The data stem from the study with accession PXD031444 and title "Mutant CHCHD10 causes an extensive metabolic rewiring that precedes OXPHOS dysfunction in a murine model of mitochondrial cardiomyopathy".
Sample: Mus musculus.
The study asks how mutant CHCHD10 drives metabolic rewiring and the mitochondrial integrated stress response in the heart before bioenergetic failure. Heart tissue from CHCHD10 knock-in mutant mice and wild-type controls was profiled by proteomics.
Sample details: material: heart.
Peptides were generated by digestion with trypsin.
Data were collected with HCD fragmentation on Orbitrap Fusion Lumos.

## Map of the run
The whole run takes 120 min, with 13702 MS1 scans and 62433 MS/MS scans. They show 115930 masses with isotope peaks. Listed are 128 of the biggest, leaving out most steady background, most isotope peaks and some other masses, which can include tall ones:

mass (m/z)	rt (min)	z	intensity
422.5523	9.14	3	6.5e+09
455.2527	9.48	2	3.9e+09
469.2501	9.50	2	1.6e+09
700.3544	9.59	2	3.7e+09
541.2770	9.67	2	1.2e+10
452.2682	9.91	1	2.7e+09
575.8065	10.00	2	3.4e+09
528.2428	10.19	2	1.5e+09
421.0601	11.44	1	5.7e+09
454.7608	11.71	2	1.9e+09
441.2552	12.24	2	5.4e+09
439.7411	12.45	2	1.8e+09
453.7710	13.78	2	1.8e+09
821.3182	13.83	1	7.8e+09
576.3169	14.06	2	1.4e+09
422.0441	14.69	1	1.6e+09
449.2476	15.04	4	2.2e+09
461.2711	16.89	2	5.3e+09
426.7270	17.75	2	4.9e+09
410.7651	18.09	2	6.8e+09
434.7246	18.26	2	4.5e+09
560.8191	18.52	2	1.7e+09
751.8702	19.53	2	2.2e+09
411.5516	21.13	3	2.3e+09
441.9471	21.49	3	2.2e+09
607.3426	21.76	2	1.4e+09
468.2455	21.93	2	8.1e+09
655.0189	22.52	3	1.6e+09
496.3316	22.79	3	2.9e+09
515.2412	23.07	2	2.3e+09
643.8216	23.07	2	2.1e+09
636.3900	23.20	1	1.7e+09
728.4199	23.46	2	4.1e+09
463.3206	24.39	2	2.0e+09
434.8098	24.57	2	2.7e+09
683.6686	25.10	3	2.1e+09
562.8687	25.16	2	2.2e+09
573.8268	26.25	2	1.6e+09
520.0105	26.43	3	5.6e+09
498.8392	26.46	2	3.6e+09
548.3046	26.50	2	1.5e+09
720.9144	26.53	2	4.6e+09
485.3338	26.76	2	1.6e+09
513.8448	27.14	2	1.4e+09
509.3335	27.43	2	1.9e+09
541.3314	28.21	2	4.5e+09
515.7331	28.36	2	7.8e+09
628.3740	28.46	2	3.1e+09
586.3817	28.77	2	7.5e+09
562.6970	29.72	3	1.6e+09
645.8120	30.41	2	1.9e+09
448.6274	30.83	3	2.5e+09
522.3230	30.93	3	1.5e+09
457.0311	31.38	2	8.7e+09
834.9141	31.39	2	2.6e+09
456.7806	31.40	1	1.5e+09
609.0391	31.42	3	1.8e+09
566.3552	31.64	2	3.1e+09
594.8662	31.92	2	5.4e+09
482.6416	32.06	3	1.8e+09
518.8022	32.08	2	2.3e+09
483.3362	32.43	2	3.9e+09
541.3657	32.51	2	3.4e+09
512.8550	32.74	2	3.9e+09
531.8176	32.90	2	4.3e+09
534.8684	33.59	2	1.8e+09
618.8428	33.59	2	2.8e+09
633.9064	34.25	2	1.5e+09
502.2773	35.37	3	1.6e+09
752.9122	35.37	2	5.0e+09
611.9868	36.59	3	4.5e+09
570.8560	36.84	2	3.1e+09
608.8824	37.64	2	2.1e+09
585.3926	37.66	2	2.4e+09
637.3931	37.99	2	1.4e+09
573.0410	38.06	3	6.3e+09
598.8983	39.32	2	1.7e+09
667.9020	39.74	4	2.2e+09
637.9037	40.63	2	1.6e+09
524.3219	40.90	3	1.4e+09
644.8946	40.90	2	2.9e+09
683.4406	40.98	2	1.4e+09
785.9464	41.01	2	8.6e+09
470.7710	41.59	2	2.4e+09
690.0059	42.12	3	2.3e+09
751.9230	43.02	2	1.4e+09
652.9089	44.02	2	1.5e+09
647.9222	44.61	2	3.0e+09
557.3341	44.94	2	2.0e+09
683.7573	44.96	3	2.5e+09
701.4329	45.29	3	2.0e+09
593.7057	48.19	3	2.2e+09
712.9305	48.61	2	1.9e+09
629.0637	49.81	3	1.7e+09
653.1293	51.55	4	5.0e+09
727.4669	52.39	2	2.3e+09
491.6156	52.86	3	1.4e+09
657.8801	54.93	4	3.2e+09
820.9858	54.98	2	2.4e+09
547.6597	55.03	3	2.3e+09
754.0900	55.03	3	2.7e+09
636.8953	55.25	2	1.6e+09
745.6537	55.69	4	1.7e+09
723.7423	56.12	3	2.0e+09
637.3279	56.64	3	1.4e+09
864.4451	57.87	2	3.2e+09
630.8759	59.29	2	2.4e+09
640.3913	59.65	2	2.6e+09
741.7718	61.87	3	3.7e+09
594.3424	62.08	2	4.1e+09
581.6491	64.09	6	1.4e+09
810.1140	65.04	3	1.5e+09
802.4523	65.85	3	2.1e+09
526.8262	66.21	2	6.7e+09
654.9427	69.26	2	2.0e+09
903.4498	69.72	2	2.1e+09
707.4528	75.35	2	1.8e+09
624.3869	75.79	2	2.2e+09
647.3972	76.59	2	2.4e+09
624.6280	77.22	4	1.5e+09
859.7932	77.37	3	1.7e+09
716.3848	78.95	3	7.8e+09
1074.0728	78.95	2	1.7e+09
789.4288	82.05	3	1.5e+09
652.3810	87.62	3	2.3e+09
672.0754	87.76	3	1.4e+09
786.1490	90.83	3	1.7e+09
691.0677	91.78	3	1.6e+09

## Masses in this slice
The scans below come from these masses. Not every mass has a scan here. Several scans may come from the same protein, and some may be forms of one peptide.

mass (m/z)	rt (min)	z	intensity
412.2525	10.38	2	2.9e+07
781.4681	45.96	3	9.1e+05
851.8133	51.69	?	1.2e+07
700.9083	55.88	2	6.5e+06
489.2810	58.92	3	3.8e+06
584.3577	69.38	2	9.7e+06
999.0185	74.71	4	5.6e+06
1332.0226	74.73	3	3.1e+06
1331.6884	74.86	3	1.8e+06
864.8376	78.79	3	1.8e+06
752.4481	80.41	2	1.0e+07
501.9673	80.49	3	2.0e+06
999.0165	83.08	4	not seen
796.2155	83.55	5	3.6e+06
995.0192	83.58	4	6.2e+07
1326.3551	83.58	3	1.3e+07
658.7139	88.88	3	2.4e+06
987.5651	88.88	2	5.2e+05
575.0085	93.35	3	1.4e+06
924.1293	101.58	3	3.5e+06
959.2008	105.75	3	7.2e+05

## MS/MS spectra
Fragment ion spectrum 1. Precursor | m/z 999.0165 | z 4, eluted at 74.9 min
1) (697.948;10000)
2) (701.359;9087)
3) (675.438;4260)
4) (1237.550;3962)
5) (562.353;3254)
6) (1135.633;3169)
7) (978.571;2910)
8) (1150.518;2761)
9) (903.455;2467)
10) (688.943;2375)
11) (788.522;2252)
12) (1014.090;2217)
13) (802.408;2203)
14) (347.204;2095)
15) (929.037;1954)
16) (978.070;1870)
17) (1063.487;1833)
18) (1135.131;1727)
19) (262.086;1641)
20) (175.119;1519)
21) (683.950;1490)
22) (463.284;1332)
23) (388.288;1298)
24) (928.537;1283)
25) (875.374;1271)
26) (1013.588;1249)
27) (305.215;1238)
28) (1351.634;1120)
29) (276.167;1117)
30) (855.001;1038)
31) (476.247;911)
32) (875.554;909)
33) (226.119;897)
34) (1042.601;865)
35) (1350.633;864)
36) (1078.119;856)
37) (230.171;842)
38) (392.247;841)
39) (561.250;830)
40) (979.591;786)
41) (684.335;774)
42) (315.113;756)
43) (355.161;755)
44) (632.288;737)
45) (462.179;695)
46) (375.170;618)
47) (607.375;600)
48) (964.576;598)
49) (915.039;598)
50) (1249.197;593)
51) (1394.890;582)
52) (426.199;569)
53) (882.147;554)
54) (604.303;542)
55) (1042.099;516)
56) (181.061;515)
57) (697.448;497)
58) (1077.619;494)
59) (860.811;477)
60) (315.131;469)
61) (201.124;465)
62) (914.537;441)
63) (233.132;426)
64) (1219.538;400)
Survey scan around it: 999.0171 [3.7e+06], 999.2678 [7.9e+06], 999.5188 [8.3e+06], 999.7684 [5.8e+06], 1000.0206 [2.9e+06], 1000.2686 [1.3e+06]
Interpretation: [+304.2071]-SAVLISSK[+304.2071]PGC[+57.0215]FVAGADINM[+15.9949]LSSC[+57.0215]TTPQEATR
Probability correct: 0.99
Next best: nothing close
From: Trifunctional enzyme subunit alpha, mitochondrial (Hadha, Q8BMS1)
Peak assignments:
- 175.119: y1+
- 201.124: int. IS
- 226.119: int. PQ
- 262.086: int. NM[+15.9949]
- 276.167: y2+
- 305.215: cleaved tag
- 315.113: int. PGC[+57.0215]
- 315.131: int. AGAD
- 347.204: y3+
- 355.161: int. PQE
- 375.170: int. INM[+15.9949]
- 392.247: b1+
- 426.199: int. PQEA
- 462.179: int. PGC[+57.0215]F
- 463.284: b2+
- 476.247: y4+
- 561.250: int. PGC[+57.0215]FV
- 562.353: b3+
- 604.303: y5+
- 607.375: int. SSK[+304.2071]
- 632.288: int. PGC[+57.0215]FVA
- 675.438: b4+
- 684.335: y6-NH3+
- 688.943: b8-H2O++
- 697.948: b8++
- 701.359: y6+
- 788.522: b5+
- 802.408: y7+
- 855.001: b11++
- 875.554: b6+
- 903.455: y8+
- 928.537: b12++
- 929.037: b12++ isotope
- 978.070: b13++
- 978.571: b13++ isotope
- 1013.588: b14++
- 1014.090: b14++ isotope
- 1042.099: b15++
- 1042.601: b15++ isotope
- 1063.487: y9+
- 1077.619: b16++
- 1078.119: b16++ isotope
- 1135.131: b17++
- 1135.633: b17++ isotope
- 1150.518: y10+
- 1219.538: y11-H2O+
- 1237.550: y11+
- 1350.633: y12+
- 1351.634: y12+ isotope
- 1394.890: b8+

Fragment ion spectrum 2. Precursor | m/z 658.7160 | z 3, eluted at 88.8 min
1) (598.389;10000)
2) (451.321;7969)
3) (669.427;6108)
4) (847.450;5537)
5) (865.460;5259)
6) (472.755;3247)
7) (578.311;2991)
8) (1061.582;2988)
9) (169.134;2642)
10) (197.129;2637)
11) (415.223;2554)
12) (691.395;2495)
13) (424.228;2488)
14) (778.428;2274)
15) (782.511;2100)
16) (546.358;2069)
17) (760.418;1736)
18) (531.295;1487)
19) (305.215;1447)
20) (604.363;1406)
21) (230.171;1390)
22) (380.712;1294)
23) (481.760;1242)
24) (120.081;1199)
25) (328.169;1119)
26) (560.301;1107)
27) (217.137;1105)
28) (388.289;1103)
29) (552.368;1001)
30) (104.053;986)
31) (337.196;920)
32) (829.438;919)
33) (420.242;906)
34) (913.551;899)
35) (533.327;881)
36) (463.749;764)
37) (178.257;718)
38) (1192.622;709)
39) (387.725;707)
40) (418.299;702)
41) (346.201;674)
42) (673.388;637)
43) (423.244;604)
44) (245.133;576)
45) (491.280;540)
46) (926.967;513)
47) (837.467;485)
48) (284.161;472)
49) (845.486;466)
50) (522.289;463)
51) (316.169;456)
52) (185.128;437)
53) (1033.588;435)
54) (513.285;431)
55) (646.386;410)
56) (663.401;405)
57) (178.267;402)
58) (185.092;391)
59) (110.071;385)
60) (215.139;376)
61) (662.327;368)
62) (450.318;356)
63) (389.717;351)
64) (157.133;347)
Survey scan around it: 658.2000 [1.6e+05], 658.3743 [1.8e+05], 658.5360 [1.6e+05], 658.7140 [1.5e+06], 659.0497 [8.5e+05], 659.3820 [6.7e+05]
Interpretation: [+304.2071]-DASLSSPVMLAFK[+304.2071]
Probability correct: 0.99
Next best: nothing close
From: Translin-associated protein X (Tsnax, Q9QZE7)
Peak assignments:
- 104.053: immonium M
- 120.081: immonium F
- 157.133: int. LA-CO
- 169.134: int. PV-CO
- 185.092: int. SP
- 185.128: int. LA
- 197.129: int. PV
- 217.137: int. ML-CO
- 245.133: int. ML
- 284.161: int. SPV
- 305.215: cleaved tag
- 316.169: int. MLA
- 328.169: int. PVM
- 420.242: b1+
- 451.321: y1+
- 491.280: b2+
- 560.301: b3-H2O+
- 578.311: b3+
- 598.389: y2+
- 663.401: a4+
- 669.427: y3+
- 673.388: b4-H2O+
- 691.395: b4+
- 760.418: b5-H2O+
- 778.428: b5+
- 782.511: y4+
- 837.467: a6+
- 847.450: b6-H2O+
- 865.460: b6+
- 913.551: y5+
- 1033.588: a8+
- 1061.582: b8+
- 1192.622: b9+

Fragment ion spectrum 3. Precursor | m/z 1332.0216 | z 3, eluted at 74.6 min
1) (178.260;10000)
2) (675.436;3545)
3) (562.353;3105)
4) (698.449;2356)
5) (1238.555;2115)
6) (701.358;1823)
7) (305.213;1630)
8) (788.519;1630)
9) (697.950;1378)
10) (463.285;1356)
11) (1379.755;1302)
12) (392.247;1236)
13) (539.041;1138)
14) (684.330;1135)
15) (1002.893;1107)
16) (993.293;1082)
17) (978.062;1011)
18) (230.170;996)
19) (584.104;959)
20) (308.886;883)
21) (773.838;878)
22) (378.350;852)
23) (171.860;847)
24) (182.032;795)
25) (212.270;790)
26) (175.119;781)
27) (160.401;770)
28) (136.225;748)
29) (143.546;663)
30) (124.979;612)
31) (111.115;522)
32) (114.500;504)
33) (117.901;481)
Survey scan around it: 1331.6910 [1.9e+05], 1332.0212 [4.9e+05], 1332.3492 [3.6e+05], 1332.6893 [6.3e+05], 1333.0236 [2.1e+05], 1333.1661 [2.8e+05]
Interpretation: [+304.2071]-SAVLISSK[+304.2071]PGC[+57.0215]FVAGADINM[+15.9949]LSSC[+57.0215]TTPQEATR picked at isotope +1
Probability correct: 0.60
Next best: [+304.2071]-SAVLISSK[+304.2071]P[+15.9949]GC[+57.0215]FVAGADINMLSSC[+57.0215]TTPQEATR picked at isotope +1 (0.25)
These differ only in where the modification sits.
From: Trifunctional enzyme subunit alpha, mitochondrial (Hadha, Q8BMS1)
Peak assignments (best match):
- 175.119: y1+
- 305.213: cleaved tag
- 392.247: b1+
- 463.285: b2+
- 562.353: b3+
- 675.436: b4+
- 684.330: y6-NH3+
- 697.950: b8++
- 698.449: b8++ isotope
- 701.358: y6+
- 788.519: b5+
- 978.062: b13++

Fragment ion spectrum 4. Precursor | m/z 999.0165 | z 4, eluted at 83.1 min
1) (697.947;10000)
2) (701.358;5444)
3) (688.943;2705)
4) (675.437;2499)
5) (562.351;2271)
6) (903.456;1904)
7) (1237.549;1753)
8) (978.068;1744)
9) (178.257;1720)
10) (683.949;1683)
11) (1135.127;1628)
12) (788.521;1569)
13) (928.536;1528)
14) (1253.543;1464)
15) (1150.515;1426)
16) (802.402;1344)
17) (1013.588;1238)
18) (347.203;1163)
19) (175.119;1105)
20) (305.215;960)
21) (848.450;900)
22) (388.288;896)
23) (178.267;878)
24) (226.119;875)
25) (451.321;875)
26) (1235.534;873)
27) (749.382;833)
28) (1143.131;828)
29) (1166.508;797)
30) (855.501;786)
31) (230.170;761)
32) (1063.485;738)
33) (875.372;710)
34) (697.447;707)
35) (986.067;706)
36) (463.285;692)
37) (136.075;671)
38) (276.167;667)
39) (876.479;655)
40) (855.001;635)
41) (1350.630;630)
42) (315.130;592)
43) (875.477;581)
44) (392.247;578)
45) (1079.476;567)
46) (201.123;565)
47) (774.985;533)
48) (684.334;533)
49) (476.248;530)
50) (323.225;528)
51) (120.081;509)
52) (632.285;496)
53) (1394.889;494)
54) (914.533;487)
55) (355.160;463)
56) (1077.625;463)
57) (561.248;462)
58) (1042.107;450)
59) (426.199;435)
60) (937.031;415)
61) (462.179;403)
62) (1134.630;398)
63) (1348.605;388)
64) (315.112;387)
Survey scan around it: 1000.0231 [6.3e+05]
Same precursor as scan 1, but 8 min later. Recurring here: that scan's y4+, y6+, y7+, y8+, y9+, y10+, y11+ and y12+.
Interpretation: [+304.2071]-SAVLISSK[+304.2071]PGC[+57.0215]FVAGADINM[+15.9949]LSSC[+57.0215]TTPQEATR
Probability correct: 0.99
Next best: nothing close
From: Trifunctional enzyme subunit alpha, mitochondrial (Hadha, Q8BMS1)
Peak assignments:
- 120.081: immonium F
- 175.119: y1+
- 201.123: int. IS
- 226.119: int. PQ
- 276.167: y2+
- 305.215: cleaved tag
- 315.112: int. PGC[+57.0215]
- 315.130: int. AGAD
- 347.203: y3+
- 355.160: int. PQE
- 392.247: b1+
- 426.199: int. PQEA
- 462.179: int. PGC[+57.0215]F
- 463.285: b2+
- 476.248: y4+
- 561.248: int. PGC[+57.0215]FV
- 562.351: b3+
- 632.285: int. PGC[+57.0215]FVA
- 675.437: b4+
- 684.334: y6-NH3+
- 688.943: b8-H2O++
- 697.947: b8++
- 701.358: y6+
- 774.985: b10++
- 788.521: b5+
- 802.402: y7+
- 855.001: b11++
- 855.501: b11++ isotope
- 903.456: y8+
- 928.536: b12++
- 978.068: b13++
- 1013.588: b14++
- 1042.107: b15++
- 1063.485: y9+
- 1077.625: b16++
- 1135.127: b17++
- 1150.515: y10+
- 1237.549: y11+
- 1350.630: y12+
- 1394.889: b8+

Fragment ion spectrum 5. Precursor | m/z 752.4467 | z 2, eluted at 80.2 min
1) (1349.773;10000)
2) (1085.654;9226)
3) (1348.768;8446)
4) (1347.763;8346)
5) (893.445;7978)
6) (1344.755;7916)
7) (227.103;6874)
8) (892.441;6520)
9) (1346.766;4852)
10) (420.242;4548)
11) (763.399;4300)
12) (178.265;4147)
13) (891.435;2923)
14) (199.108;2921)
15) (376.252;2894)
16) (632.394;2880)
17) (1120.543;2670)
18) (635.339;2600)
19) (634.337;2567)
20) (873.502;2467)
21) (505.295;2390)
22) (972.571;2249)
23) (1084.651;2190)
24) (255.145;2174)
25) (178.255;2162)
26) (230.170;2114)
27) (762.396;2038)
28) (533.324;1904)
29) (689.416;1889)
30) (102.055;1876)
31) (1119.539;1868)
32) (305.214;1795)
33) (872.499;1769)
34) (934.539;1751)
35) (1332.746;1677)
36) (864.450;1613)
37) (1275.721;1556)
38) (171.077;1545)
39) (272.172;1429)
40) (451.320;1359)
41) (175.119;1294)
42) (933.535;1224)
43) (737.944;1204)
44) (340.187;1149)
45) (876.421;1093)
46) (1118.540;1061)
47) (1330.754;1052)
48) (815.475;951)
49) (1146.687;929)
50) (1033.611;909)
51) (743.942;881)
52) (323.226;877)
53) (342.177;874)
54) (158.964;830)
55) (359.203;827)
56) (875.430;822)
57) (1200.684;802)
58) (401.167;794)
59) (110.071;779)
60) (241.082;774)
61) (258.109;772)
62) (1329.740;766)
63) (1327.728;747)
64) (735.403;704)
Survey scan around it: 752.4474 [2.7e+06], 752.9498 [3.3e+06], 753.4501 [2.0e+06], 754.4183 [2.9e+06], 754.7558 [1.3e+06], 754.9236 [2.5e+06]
Interpretation: [+304.2071]-DLVGPFVLSPR
Probability correct: 0.99
Next best: nothing close
From: NAD-dependent protein deacetylase sirtuin-3 (Sirt3, Q8R104)
Peak assignments:
- 175.119: y1+
- 255.145: y2-NH3+
- 272.172: y2+
- 305.214: cleaved tag
- 342.177: y3-NH3+
- 359.203: y3+
- 420.242: b1+
- 533.324: b2+
- 632.394: b3+
- 689.416: b4+
- 815.475: y7+
- 872.499: y8+
- 933.535: b6+
- 1084.651: y10+

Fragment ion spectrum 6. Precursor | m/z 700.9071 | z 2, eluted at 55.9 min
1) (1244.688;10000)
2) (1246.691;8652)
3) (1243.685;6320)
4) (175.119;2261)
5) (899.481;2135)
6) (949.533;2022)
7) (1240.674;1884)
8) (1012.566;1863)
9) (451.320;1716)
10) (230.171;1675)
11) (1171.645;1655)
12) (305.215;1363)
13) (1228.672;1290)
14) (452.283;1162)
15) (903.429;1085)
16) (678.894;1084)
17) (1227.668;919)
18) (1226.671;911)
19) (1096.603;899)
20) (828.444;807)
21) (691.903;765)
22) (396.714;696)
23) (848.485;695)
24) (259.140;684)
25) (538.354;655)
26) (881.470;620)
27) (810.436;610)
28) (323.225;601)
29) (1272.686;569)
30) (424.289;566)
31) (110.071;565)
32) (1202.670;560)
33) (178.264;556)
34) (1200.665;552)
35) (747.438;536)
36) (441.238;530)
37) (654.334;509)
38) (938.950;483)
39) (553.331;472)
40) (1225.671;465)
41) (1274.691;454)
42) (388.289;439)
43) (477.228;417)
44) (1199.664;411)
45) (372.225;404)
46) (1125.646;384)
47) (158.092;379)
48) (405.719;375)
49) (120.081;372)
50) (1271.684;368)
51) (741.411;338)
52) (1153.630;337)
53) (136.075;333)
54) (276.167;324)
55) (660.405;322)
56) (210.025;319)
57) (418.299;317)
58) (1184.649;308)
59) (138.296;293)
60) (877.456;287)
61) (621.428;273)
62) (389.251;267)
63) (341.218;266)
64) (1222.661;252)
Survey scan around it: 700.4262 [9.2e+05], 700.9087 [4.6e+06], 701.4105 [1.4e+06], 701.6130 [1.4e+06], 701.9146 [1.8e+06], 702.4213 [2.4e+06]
Interpretation: [+304.2071]-FTTSSALLTR
Probability correct: 0.99
Next best: nothing close
From: Trifunctional enzyme subunit alpha, mitochondrial (Hadha, Q8BMS1)
Peak assignments:
- 120.081: immonium F
- 158.092: y1-NH3+
- 175.119: y1+
- 259.140: y2-NH3+
- 276.167: y2+
- 305.215: cleaved tag
- 372.225: y3-NH3+
- 389.251: y3+
- 424.289: a1+
- 452.283: b1+
- 553.331: b2+
- 660.405: y6+
- 691.903: precursor-H2O++
- 741.411: b4+
- 747.438: y7+
- 810.436: b5-H2O+
- 828.444: b5+
- 848.485: y8+
- 881.470: b6-H2O+
- 899.481: b6+
- 949.533: y9+
- 1012.566: b7+
- 1125.646: b8+

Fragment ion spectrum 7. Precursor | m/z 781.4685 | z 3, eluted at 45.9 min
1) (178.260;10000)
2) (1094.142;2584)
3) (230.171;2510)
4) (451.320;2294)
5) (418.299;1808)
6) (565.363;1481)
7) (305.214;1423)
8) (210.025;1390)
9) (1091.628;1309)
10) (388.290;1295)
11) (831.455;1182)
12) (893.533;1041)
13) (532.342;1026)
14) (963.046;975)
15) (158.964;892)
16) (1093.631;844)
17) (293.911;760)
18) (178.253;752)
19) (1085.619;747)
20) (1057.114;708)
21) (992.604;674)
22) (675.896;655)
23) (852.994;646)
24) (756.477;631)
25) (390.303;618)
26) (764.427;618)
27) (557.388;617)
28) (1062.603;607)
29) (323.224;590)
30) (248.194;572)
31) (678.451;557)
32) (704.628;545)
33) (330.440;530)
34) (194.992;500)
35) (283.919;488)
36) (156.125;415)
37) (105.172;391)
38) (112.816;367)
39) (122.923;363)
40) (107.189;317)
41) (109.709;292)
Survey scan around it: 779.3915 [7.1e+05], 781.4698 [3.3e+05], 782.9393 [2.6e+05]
Interpretation: [+304.2071]-INSPN[+0.9840]SK[+304.2071]VNTLNK[+304.2071]
Probability correct: 0.98
Next best: nothing close
From: Trifunctional enzyme subunit alpha, mitochondrial (Hadha, Q8BMS1)
Peak assignments:
- 305.214: cleaved tag
- 390.303: a1+
- 418.299: b1+
- 451.320: y1+
- 532.342: b2+
- 565.363: y2+
- 675.896: b7++
- 678.451: y3+
- 756.477: y8++
- 831.455: b5+
- 893.533: y5+
- 963.046: y12++
- 992.604: y6+

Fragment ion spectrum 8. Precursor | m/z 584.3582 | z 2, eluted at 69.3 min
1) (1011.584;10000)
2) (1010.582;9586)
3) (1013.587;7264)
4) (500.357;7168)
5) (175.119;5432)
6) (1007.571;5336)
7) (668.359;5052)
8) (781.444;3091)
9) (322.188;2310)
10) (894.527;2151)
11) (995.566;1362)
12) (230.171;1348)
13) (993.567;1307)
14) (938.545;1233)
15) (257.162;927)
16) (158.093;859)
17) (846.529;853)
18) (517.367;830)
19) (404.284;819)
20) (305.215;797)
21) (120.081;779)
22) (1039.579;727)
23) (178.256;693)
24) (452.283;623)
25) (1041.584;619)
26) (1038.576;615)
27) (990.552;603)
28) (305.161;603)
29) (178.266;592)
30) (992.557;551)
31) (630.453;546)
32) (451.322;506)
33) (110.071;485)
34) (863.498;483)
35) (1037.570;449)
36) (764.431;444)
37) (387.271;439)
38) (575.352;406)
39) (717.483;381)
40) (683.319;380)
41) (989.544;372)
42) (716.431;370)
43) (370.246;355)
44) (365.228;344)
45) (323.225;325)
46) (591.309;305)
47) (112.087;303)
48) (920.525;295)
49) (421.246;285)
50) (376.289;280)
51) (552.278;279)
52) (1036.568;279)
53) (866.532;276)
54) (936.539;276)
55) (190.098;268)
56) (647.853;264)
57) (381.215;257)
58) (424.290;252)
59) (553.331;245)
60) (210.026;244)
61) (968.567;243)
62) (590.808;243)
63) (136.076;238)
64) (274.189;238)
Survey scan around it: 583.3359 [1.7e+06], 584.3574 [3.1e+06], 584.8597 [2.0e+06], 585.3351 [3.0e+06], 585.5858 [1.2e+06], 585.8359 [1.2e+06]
Interpretation: [+304.2071]-FTDILVR
Probability correct: 0.85
Next best: nothing close
From: ATP-dependent RNA helicase DHX15 (Dhx15, O35286)
Peak assignments:
- 112.087: immonium R-NH3
- 120.081: immonium F
- 158.093: y1-NH3+
- 175.119: y1+
- 257.162: y2-NH3+
- 274.189: y2+
- 305.215: cleaved tag
- 370.246: y3-NH3+
- 387.271: y3+
- 424.290: a1+
- 452.283: b1+
- 500.357: y4+
- 553.331: b2+
- 575.352: precursor-H2O++
- 668.359: b3+
- 716.431: y6+
- 781.444: b4+
- 866.532: a5+
- 894.527: b5+

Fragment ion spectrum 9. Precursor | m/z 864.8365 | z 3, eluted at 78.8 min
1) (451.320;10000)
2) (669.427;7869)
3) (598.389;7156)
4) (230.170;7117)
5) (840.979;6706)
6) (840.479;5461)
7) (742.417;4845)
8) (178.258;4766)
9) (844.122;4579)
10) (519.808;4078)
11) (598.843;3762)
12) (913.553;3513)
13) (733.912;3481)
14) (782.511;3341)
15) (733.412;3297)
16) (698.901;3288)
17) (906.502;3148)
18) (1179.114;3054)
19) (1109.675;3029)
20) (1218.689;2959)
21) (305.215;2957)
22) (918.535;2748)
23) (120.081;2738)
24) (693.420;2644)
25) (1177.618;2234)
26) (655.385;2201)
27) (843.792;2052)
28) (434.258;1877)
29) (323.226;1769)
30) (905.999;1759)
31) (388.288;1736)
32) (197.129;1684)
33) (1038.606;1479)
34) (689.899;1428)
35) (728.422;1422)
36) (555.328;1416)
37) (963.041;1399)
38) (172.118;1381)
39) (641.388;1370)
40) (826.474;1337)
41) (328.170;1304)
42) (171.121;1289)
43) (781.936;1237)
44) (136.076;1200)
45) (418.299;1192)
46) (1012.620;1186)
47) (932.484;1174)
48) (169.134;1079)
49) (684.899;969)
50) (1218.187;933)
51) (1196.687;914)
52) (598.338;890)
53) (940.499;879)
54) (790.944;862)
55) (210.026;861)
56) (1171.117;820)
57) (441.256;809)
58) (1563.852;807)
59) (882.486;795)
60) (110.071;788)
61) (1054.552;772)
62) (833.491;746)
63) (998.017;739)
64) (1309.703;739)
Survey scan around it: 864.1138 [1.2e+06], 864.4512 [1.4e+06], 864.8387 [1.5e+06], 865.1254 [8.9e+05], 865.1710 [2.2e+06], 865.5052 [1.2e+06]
Relative to scan 2, the neutral mass is about 618.36 Da heavier. Recurring here: that scan's y1+, y2+, y3+, y4+ and y5+. Moved by the same mass: that scan's b1+ to 1038.606 (b4+ here), b3+ to 1196.687 (b6+ here).
Interpretation: [+304.2071]-EGK[+304.2071]DASLSSPVMLAFK[+304.2071]
Probability correct: 0.99
Next best: nothing close
From: Translin-associated protein X (Tsnax, Q9QZE7)
Peak assignments:
- 120.081: immonium F
- 169.134: int. PV-CO
- 197.129: int. PV
- 305.215: cleaved tag
- 328.170: int. PVM
- 434.258: b1+
- 441.256: int. PVML
- 451.320: y1+
- 519.808: b4++
- 555.328: b5++
- 598.389: y2+
- 598.843: b6++
- 655.385: b7++
- 669.427: y3+
- 689.899: b8-H2O++
- 698.901: b8++
- 733.412: b9-H2O++
- 733.912: b9-H2O++ isotope
- 742.417: b9++
- 781.936: b10-H2O++
- 782.511: y4+
- 790.944: b10++
- 840.479: b11++
- 840.979: b11++ isotope
- 905.999: b12++
- 906.502: b12++ isotope
- 913.553: y5+
- 1012.620: y6+
- 1038.606: b4+
- 1109.675: y7+
- 1196.687: b6+
- 1563.852: b10-NH3+

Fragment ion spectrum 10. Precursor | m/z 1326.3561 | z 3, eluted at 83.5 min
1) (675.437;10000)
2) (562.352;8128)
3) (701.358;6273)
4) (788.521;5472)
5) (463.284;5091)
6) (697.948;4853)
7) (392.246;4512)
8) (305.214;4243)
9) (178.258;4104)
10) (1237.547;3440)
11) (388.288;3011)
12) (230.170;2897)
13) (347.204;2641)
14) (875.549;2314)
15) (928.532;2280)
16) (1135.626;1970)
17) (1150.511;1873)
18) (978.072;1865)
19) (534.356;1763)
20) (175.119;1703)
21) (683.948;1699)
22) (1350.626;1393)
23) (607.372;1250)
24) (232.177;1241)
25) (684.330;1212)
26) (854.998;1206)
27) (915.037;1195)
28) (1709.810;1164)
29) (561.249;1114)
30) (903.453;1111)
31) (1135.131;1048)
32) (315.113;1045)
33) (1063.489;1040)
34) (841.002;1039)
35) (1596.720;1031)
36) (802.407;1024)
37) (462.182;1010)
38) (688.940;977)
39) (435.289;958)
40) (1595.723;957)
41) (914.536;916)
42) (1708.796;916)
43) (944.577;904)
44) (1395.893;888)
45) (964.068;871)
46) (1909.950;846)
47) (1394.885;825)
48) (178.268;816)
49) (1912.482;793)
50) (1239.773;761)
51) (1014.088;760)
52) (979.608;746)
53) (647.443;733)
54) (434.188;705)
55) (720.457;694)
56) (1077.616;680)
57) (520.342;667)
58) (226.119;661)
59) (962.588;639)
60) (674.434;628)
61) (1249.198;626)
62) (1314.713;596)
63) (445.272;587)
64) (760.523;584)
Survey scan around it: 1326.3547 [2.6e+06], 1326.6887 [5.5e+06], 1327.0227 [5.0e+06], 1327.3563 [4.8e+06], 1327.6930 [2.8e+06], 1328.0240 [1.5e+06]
Against scan 1, this peptide measures about 15.99 Da lighter. Shared peaks include that scan's y3+, y6+, y7+, y8+, y9+, y10+, y11+ and y12+.
Interpretation: [+304.2071]-SAVLISSK[+304.2071]PGC[+57.0215]FVAGADINMLSSC[+57.0215]TTPQEATR
Probability correct: 0.99
Next best: nothing close
From: Trifunctional enzyme subunit alpha, mitochondrial (Hadha, Q8BMS1)
Peak assignments:
- 175.119: y1+
- 226.119: int. PQ
- 305.214: cleaved tag
- 315.113: int. PGC[+57.0215]
- 347.204: y3+
- 392.246: b1+
- 435.289: a2+
- 445.272: b2-H2O+
- 462.182: int. PGC[+57.0215]F
- 463.284: b2+
- 520.342: int. SK[+304.2071]
- 534.356: a3+
- 561.249: int. PGC[+57.0215]FV
- 562.352: b3+
- 607.372: int. SSK[+304.2071]
- 647.443: a4+
- 675.437: b4+
- 684.330: y6-NH3+
- 688.940: b8-H2O++
- 697.948: b8++
- 701.358: y6+
- 720.457: int. ISSK[+304.2071]
- 760.523: a5+
- 788.521: b5+
- 802.407: y7+
- 854.998: b11++
- 875.549: b6+
- 903.453: y8+
- 928.532: b12++
- 944.577: b7-H2O+
- 962.588: b7+
- 978.072: b13++
- 1063.489: y9+
- 1077.616: b16++
- 1135.131: b17++
- 1135.626: b17++ isotope
- 1150.511: y10+
- 1237.547: y11+
- 1350.626: y12+
- 1394.885: b8+
- 1395.893: b8+ isotope
- 1595.723: y14+
- 1596.720: y14+ isotope
- 1708.796: y15+
- 1709.810: y15+ isotope

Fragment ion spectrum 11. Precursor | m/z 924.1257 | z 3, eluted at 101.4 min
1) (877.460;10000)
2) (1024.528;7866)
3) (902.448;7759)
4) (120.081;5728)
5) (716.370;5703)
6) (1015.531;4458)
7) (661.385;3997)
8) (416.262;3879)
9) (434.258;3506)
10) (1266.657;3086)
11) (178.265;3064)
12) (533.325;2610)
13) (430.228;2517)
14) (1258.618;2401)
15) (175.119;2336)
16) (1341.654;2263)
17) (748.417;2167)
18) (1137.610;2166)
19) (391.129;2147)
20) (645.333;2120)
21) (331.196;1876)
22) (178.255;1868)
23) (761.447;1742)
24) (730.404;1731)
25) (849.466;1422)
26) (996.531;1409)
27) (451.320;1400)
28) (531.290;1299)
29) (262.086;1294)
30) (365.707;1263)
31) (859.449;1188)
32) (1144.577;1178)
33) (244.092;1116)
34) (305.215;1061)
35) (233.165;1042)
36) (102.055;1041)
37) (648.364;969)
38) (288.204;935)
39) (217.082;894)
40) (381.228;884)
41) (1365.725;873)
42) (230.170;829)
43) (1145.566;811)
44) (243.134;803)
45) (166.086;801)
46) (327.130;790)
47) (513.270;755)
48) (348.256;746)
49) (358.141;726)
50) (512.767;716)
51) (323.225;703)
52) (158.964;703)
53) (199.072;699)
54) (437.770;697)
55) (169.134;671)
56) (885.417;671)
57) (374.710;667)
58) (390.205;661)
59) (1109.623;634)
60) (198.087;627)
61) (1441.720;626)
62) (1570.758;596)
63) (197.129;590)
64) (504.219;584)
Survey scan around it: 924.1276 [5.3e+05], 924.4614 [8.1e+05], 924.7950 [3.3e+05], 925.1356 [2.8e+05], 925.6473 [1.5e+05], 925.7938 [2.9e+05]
Interpretation: [+304.2071]-EVQSEFIEVM[+15.9949]NEIWANDQIR
Probability correct: 0.99
Next best: nothing close
From: Trifunctional enzyme subunit alpha, mitochondrial (Hadha, Q8BMS1)
Peak assignments:
- 102.055: immonium E
- 120.081: immonium F
- 175.119: y1+
- 199.072: int. SE-H2O
- 217.082: int. SE
- 243.134: int. IE
- 244.092: int. NE
- 262.086: int. M[+15.9949]N
- 288.204: y2+
- 305.215: cleaved tag
- 390.205: int. EFI
- 391.129: int. M[+15.9949]NE
- 416.262: y3+
- 434.258: b1+
- 531.290: y4+
- 533.325: b2+
- 645.333: y5+
- 661.385: b3+
- 716.370: y6+
- 730.404: b4-H2O+
- 748.417: b4+
- 849.466: a5+
- 859.449: b5-H2O+
- 877.460: b5+
- 885.417: y7-NH3+
- 902.448: y7+
- 996.531: a6+
- 1015.531: y8+
- 1024.528: b6+
- 1109.623: a7+
- 1137.610: b7+
- 1144.577: y9+
- 1258.618: y10+
- 1266.657: b8+
- 1341.654: y11-CH4SO+
- 1365.725: b9+

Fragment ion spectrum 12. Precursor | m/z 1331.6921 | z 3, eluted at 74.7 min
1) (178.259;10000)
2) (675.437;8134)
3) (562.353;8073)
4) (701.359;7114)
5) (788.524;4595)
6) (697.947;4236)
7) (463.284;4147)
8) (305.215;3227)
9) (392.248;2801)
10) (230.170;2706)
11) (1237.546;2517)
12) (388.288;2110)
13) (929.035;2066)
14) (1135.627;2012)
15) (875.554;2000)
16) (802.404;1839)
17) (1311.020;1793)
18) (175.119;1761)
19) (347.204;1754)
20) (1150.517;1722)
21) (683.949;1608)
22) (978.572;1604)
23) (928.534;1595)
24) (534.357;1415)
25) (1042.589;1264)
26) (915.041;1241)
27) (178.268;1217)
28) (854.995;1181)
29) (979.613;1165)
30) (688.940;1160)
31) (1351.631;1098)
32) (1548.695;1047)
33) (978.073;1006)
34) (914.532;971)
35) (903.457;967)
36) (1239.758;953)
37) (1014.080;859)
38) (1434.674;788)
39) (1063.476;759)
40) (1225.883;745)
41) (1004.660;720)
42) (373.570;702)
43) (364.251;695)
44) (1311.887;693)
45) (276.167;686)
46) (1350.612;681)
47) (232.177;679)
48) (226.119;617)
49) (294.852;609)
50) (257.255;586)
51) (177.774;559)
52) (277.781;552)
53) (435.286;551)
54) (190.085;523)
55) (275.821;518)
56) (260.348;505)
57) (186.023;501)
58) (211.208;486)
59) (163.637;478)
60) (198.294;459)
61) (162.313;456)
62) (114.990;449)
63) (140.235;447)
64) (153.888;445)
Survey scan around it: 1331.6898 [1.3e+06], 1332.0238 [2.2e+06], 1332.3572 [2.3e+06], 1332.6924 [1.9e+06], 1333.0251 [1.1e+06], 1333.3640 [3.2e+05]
Same neutral mass as scan 1, in a different charge state and at about the same time. Shared peaks include scan 1's y2+, y3+, y6+, y7+, y8+, y9+, y10+ and y11+.
Interpretation: [+304.2071]-SAVLISSK[+304.2071]PGC[+57.0215]FVAGADINM[+15.9949]LSSC[+57.0215]TTPQEATR
Probability correct: 0.99
Next best: nothing close
From: Trifunctional enzyme subunit alpha, mitochondrial (Hadha, Q8BMS1)
Peak assignments:
- 175.119: y1+
- 226.119: int. PQ
- 276.167: y2+
- 305.215: cleaved tag
- 347.204: y3+
- 364.251: a1+
- 392.248: b1+
- 435.286: a2+
- 463.284: b2+
- 534.357: a3+
- 562.353: b3+
- 675.437: b4+
- 688.940: b8-H2O++
- 697.947: b8++
- 701.359: y6+
- 788.524: b5+
- 802.404: y7+
- 854.995: b11++
- 875.554: b6+
- 903.457: y8+
- 928.534: b12++
- 929.035: b12++ isotope
- 978.073: b13++
- 978.572: b13++ isotope
- 1063.476: y9+
- 1150.517: y10+
- 1237.546: y11+

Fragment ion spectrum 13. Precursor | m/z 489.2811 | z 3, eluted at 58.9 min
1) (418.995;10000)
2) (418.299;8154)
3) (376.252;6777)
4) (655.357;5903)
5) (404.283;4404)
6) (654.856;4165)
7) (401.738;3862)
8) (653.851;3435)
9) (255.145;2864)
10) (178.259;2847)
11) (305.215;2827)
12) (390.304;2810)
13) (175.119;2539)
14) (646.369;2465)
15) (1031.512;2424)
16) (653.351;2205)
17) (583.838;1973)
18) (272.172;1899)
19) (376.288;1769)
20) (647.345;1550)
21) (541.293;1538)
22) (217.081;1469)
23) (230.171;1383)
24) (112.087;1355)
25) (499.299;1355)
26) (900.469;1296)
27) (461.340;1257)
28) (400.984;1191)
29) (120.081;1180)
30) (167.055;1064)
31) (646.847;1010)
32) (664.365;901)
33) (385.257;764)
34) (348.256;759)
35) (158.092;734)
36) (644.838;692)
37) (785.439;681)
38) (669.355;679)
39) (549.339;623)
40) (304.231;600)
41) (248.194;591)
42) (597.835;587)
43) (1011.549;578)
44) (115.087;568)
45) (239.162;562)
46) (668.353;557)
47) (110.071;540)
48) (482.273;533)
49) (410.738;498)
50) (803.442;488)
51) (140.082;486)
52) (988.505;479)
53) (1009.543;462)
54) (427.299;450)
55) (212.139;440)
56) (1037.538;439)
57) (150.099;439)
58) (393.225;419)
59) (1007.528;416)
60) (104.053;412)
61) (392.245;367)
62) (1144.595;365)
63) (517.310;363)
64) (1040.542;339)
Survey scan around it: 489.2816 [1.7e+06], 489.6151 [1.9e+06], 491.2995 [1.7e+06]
Interpretation: [+304.2071]-IMDRFNLPR
Probability correct: 0.99
Next best: nothing close
From: ATP-dependent RNA helicase DHX15 (Dhx15, O35286)
Peak assignments:
- 104.053: immonium M
- 112.087: immonium R-NH3
- 120.081: immonium F
- 158.092: y1-NH3+
- 175.119: y1+
- 255.145: y2-NH3+
- 272.172: y2+
- 305.215: cleaved tag
- 385.257: y3+
- 390.304: a1+
- 393.225: y6-NH3++
- 401.738: y6++
- 410.738: b4++
- 418.299: b1+
- 482.273: y4-NH3+
- 499.299: y4+
- 541.293: b6++
- 549.339: b2+
- 597.835: b7++
- 646.369: y5+
- 664.365: b3+
- 785.439: y6-NH3+
- 803.442: b4-NH3+
- 900.469: y7-NH3+
- 1031.512: y8-NH3+

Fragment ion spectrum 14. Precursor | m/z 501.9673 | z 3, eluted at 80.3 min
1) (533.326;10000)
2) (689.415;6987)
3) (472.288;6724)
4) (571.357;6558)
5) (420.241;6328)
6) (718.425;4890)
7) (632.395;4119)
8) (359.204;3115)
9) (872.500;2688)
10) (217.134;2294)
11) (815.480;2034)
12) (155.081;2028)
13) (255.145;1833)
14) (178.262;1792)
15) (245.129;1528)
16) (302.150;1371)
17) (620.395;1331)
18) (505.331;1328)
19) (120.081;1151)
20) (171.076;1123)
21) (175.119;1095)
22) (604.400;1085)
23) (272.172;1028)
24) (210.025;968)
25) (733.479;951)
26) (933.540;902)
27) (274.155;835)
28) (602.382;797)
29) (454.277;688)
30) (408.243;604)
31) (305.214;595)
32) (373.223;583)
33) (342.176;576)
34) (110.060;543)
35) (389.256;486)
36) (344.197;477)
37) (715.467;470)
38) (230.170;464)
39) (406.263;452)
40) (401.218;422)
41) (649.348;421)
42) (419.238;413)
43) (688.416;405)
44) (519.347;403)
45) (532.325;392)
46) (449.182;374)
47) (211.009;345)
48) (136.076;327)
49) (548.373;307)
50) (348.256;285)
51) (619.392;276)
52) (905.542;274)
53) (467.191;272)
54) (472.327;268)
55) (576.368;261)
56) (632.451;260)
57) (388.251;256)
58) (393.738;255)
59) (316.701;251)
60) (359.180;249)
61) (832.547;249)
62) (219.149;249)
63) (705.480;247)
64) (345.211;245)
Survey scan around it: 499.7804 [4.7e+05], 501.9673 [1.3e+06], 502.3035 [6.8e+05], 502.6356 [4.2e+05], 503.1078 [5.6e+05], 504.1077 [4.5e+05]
The same neutral mass as scan 5, in a different charge state and at about the same time. Recurring here: scan 5's b3+, b4+, b6+, y1+, y2+, y3+, y7+ and y8+.
Interpretation: [+304.2071]-DLVGPFVLSPR
Probability correct: 0.99
Next best: nothing close
From: NAD-dependent protein deacetylase sirtuin-3 (Sirt3, Q8R104)
Peak assignments:
- 120.081: immonium F
- 155.081: int. GP
- 175.119: y1+
- 217.134: int. PF-CO
- 245.129: int. PF
- 255.145: y2-NH3+
- 272.172: y2+
- 302.150: int. GPF
- 305.214: cleaved tag
- 342.176: y3-NH3+
- 344.197: int. PFV
- 359.204: y3+
- 401.218: int. VGPF
- 408.243: y7++
- 420.241: b1+
- 454.277: y4-H2O+
- 472.288: y4+
- 505.331: a2+
- 533.326: b2+
- 571.357: y5+
- 604.400: a3+
- 632.395: b3+
- 689.415: b4+
- 718.425: y6+
- 815.480: y7+
- 872.500: y8+
- 905.542: a6+
- 933.540: b6+

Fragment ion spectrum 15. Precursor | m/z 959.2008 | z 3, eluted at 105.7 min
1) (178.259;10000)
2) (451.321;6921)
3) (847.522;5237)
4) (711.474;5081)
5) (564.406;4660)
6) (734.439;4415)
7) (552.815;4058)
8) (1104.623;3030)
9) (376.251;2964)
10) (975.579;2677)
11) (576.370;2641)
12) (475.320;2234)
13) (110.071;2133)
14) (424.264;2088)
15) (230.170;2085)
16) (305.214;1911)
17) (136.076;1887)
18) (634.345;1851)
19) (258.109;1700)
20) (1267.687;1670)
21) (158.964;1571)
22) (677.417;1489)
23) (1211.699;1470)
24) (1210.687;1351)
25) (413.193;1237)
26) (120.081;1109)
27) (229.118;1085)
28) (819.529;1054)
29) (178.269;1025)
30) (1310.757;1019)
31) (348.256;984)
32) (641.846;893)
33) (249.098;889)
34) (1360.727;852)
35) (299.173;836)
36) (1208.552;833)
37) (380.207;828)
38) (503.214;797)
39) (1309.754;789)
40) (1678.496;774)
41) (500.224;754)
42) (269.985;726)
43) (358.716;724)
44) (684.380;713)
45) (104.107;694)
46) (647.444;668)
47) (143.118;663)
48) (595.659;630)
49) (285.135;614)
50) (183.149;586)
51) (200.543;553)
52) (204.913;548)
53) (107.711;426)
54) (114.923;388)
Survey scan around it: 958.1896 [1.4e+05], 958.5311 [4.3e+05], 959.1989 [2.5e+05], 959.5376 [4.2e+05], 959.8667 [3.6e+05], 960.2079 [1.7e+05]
Interpretation: [+304.2071]-AVTTGLQEYVEAVSFQHFIK[+304.2071]
Probability correct: 0.99
Next best: nothing close
From: Translin-associated protein X (Tsnax, Q9QZE7)
Peak assignments:
- 110.071: immonium H
- 120.081: immonium F
- 136.076: immonium Y
- 229.118: int. VE
- 258.109: int. QE
- 285.135: int. HF
- 299.173: int. GLQ
- 305.214: cleaved tag
- 348.256: a1+
- 376.251: b1+
- 413.193: int. FQH
- 451.321: y1+
- 475.320: b2+
- 500.224: int. SFQH
- 564.406: y2+
- 576.370: b3+
- 677.417: b4+
- 711.474: y3+
- 734.439: b5+
- 819.529: a6+
- 847.522: b6+
- 975.579: b7+
- 1104.623: b8+
- 1210.687: y7+
- 1211.699: y7+ isotope
- 1267.687: b9+
- 1309.754: y8+
- 1310.757: y8+ isotope

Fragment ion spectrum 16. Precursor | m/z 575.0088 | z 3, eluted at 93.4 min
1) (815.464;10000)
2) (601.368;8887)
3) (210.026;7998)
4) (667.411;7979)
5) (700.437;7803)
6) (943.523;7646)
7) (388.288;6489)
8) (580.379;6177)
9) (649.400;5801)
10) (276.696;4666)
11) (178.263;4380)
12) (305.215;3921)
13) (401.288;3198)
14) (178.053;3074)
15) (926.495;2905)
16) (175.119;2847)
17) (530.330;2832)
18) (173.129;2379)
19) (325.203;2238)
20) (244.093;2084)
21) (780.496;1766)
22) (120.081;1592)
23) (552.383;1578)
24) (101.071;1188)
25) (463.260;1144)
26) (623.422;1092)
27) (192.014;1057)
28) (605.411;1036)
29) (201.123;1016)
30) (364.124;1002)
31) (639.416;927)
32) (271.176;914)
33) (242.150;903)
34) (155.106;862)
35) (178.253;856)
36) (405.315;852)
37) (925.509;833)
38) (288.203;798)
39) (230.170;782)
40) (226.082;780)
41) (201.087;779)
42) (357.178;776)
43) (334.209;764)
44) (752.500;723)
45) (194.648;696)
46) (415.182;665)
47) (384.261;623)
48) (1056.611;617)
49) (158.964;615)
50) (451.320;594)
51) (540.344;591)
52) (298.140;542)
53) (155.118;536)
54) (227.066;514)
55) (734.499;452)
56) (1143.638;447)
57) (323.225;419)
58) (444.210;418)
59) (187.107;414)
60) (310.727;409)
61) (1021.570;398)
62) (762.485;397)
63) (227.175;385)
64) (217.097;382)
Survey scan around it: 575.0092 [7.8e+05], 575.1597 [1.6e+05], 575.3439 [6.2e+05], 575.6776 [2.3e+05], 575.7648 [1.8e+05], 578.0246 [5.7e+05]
Interpretation: K[+304.2071]FSLQDVAELLR
Probability correct: 0.98
Next best: nothing close
From: NAD-dependent protein deacetylase sirtuin-3 (Sirt3, Q8R104)
Peak assignments:
- 101.071: immonium Q
- 120.081: immonium F
- 173.129: int. SL-CO
- 175.119: y1+
- 201.087: int. AE
- 201.123: int. SL
- 227.175: int. LL
- 242.150: int. LQ
- 244.093: int. QD
- 271.176: y2-NH3+
- 288.203: y2+
- 305.215: cleaved tag
- 325.203: b3-H2O++
- 334.209: b3++
- 357.178: int. LQD
- 384.261: y3-NH3+
- 401.288: y3+
- 405.315: a1+
- 415.182: int. DVAE
- 444.210: int. SLQD
- 463.260: y8-H2O++
- 530.330: y4+
- 552.383: a2+
- 580.379: b2+
- 601.368: y5+
- 639.416: a3+
- 649.400: b3-H2O+
- 667.411: b3+
- 700.437: y6+
- 752.500: a4+
- 762.485: b4-H2O+
- 780.496: b4+
- 815.464: y7+
- 925.509: y8-H2O+
- 926.495: y8-NH3+
- 943.523: y8+
- 1056.611: y9+
- 1143.638: y10+

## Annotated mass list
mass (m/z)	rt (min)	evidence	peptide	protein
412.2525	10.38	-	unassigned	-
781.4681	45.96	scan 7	[+304.2071]-INSPN[+0.9840]SK[+304.2071]VNTLNK[+304.2071]	Hadha
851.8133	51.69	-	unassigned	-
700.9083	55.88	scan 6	[+304.2071]-FTTSSALLTR	Hadha
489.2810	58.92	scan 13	[+304.2071]-IMDRFNLPR	Dhx15
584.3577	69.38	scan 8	[+304.2071]-FTDILVR	Dhx15
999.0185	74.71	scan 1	[+304.2071]-SAVLISSK[+304.2071]PGC[+57.0215]FVAGADINM[+15.9949]LSSC[+57.0215]TTPQEATR	Hadha
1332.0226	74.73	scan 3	[+304.2071]-SAVLISSK[+304.2071]PGC[+57.0215]FVAGADINM[+15.9949]LSSC[+57.0215]TTPQEATR picked at isotope +1 (site uncertain)	Hadha
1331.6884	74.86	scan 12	[+304.2071]-SAVLISSK[+304.2071]PGC[+57.0215]FVAGADINM[+15.9949]LSSC[+57.0215]TTPQEATR	Hadha
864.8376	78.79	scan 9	[+304.2071]-EGK[+304.2071]DASLSSPVMLAFK[+304.2071]	Tsnax
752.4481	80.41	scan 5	[+304.2071]-DLVGPFVLSPR	Sirt3
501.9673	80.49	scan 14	[+304.2071]-DLVGPFVLSPR	Sirt3
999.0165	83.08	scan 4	[+304.2071]-SAVLISSK[+304.2071]PGC[+57.0215]FVAGADINM[+15.9949]LSSC[+57.0215]TTPQEATR	Hadha
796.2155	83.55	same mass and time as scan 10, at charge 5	[+304.2071]-SAVLISSK[+304.2071]PGC[+57.0215]FVAGADINMLSSC[+57.0215]TTPQEATR	Hadha
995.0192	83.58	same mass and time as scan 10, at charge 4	[+304.2071]-SAVLISSK[+304.2071]PGC[+57.0215]FVAGADINMLSSC[+57.0215]TTPQEATR	Hadha
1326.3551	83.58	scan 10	[+304.2071]-SAVLISSK[+304.2071]PGC[+57.0215]FVAGADINMLSSC[+57.0215]TTPQEATR	Hadha
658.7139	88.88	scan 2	[+304.2071]-DASLSSPVMLAFK[+304.2071]	Tsnax
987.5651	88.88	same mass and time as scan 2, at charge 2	[+304.2071]-DASLSSPVMLAFK[+304.2071]	Tsnax
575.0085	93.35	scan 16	K[+304.2071]FSLQDVAELLR	Sirt3
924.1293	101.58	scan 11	[+304.2071]-EVQSEFIEVM[+15.9949]NEIWANDQIR	Hadha
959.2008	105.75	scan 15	[+304.2071]-AVTTGLQEYVEAVSFQHFIK[+304.2071]	Tsnax

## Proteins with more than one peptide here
- Scans 1, 3, 4, 6, 7, 10, 11 and 12: 4 peptides of Trifunctional enzyme subunit alpha, mitochondrial (Hadha, Q8BMS1). These scans cover residues 29-38 and 54-118 of its 763 residues.
- Scans 2, 9 and 15: 3 peptides of Translin-associated protein X (Tsnax, Q9QZE7). These scans cover residues 25-40 and 119-138 of its 290 residues.
- Scans 5, 14 and 16: 2 peptides of NAD-dependent protein deacetylase sirtuin-3 (Sirt3, Q8R104). These scans cover residues 57-68 and 281-291 of its 334 residues.
- Scans 8 and 13: 2 peptides of ATP-dependent RNA helicase DHX15 (Dhx15, O35286). These scans cover residues 146-152 and 667-675 of its 795 residues.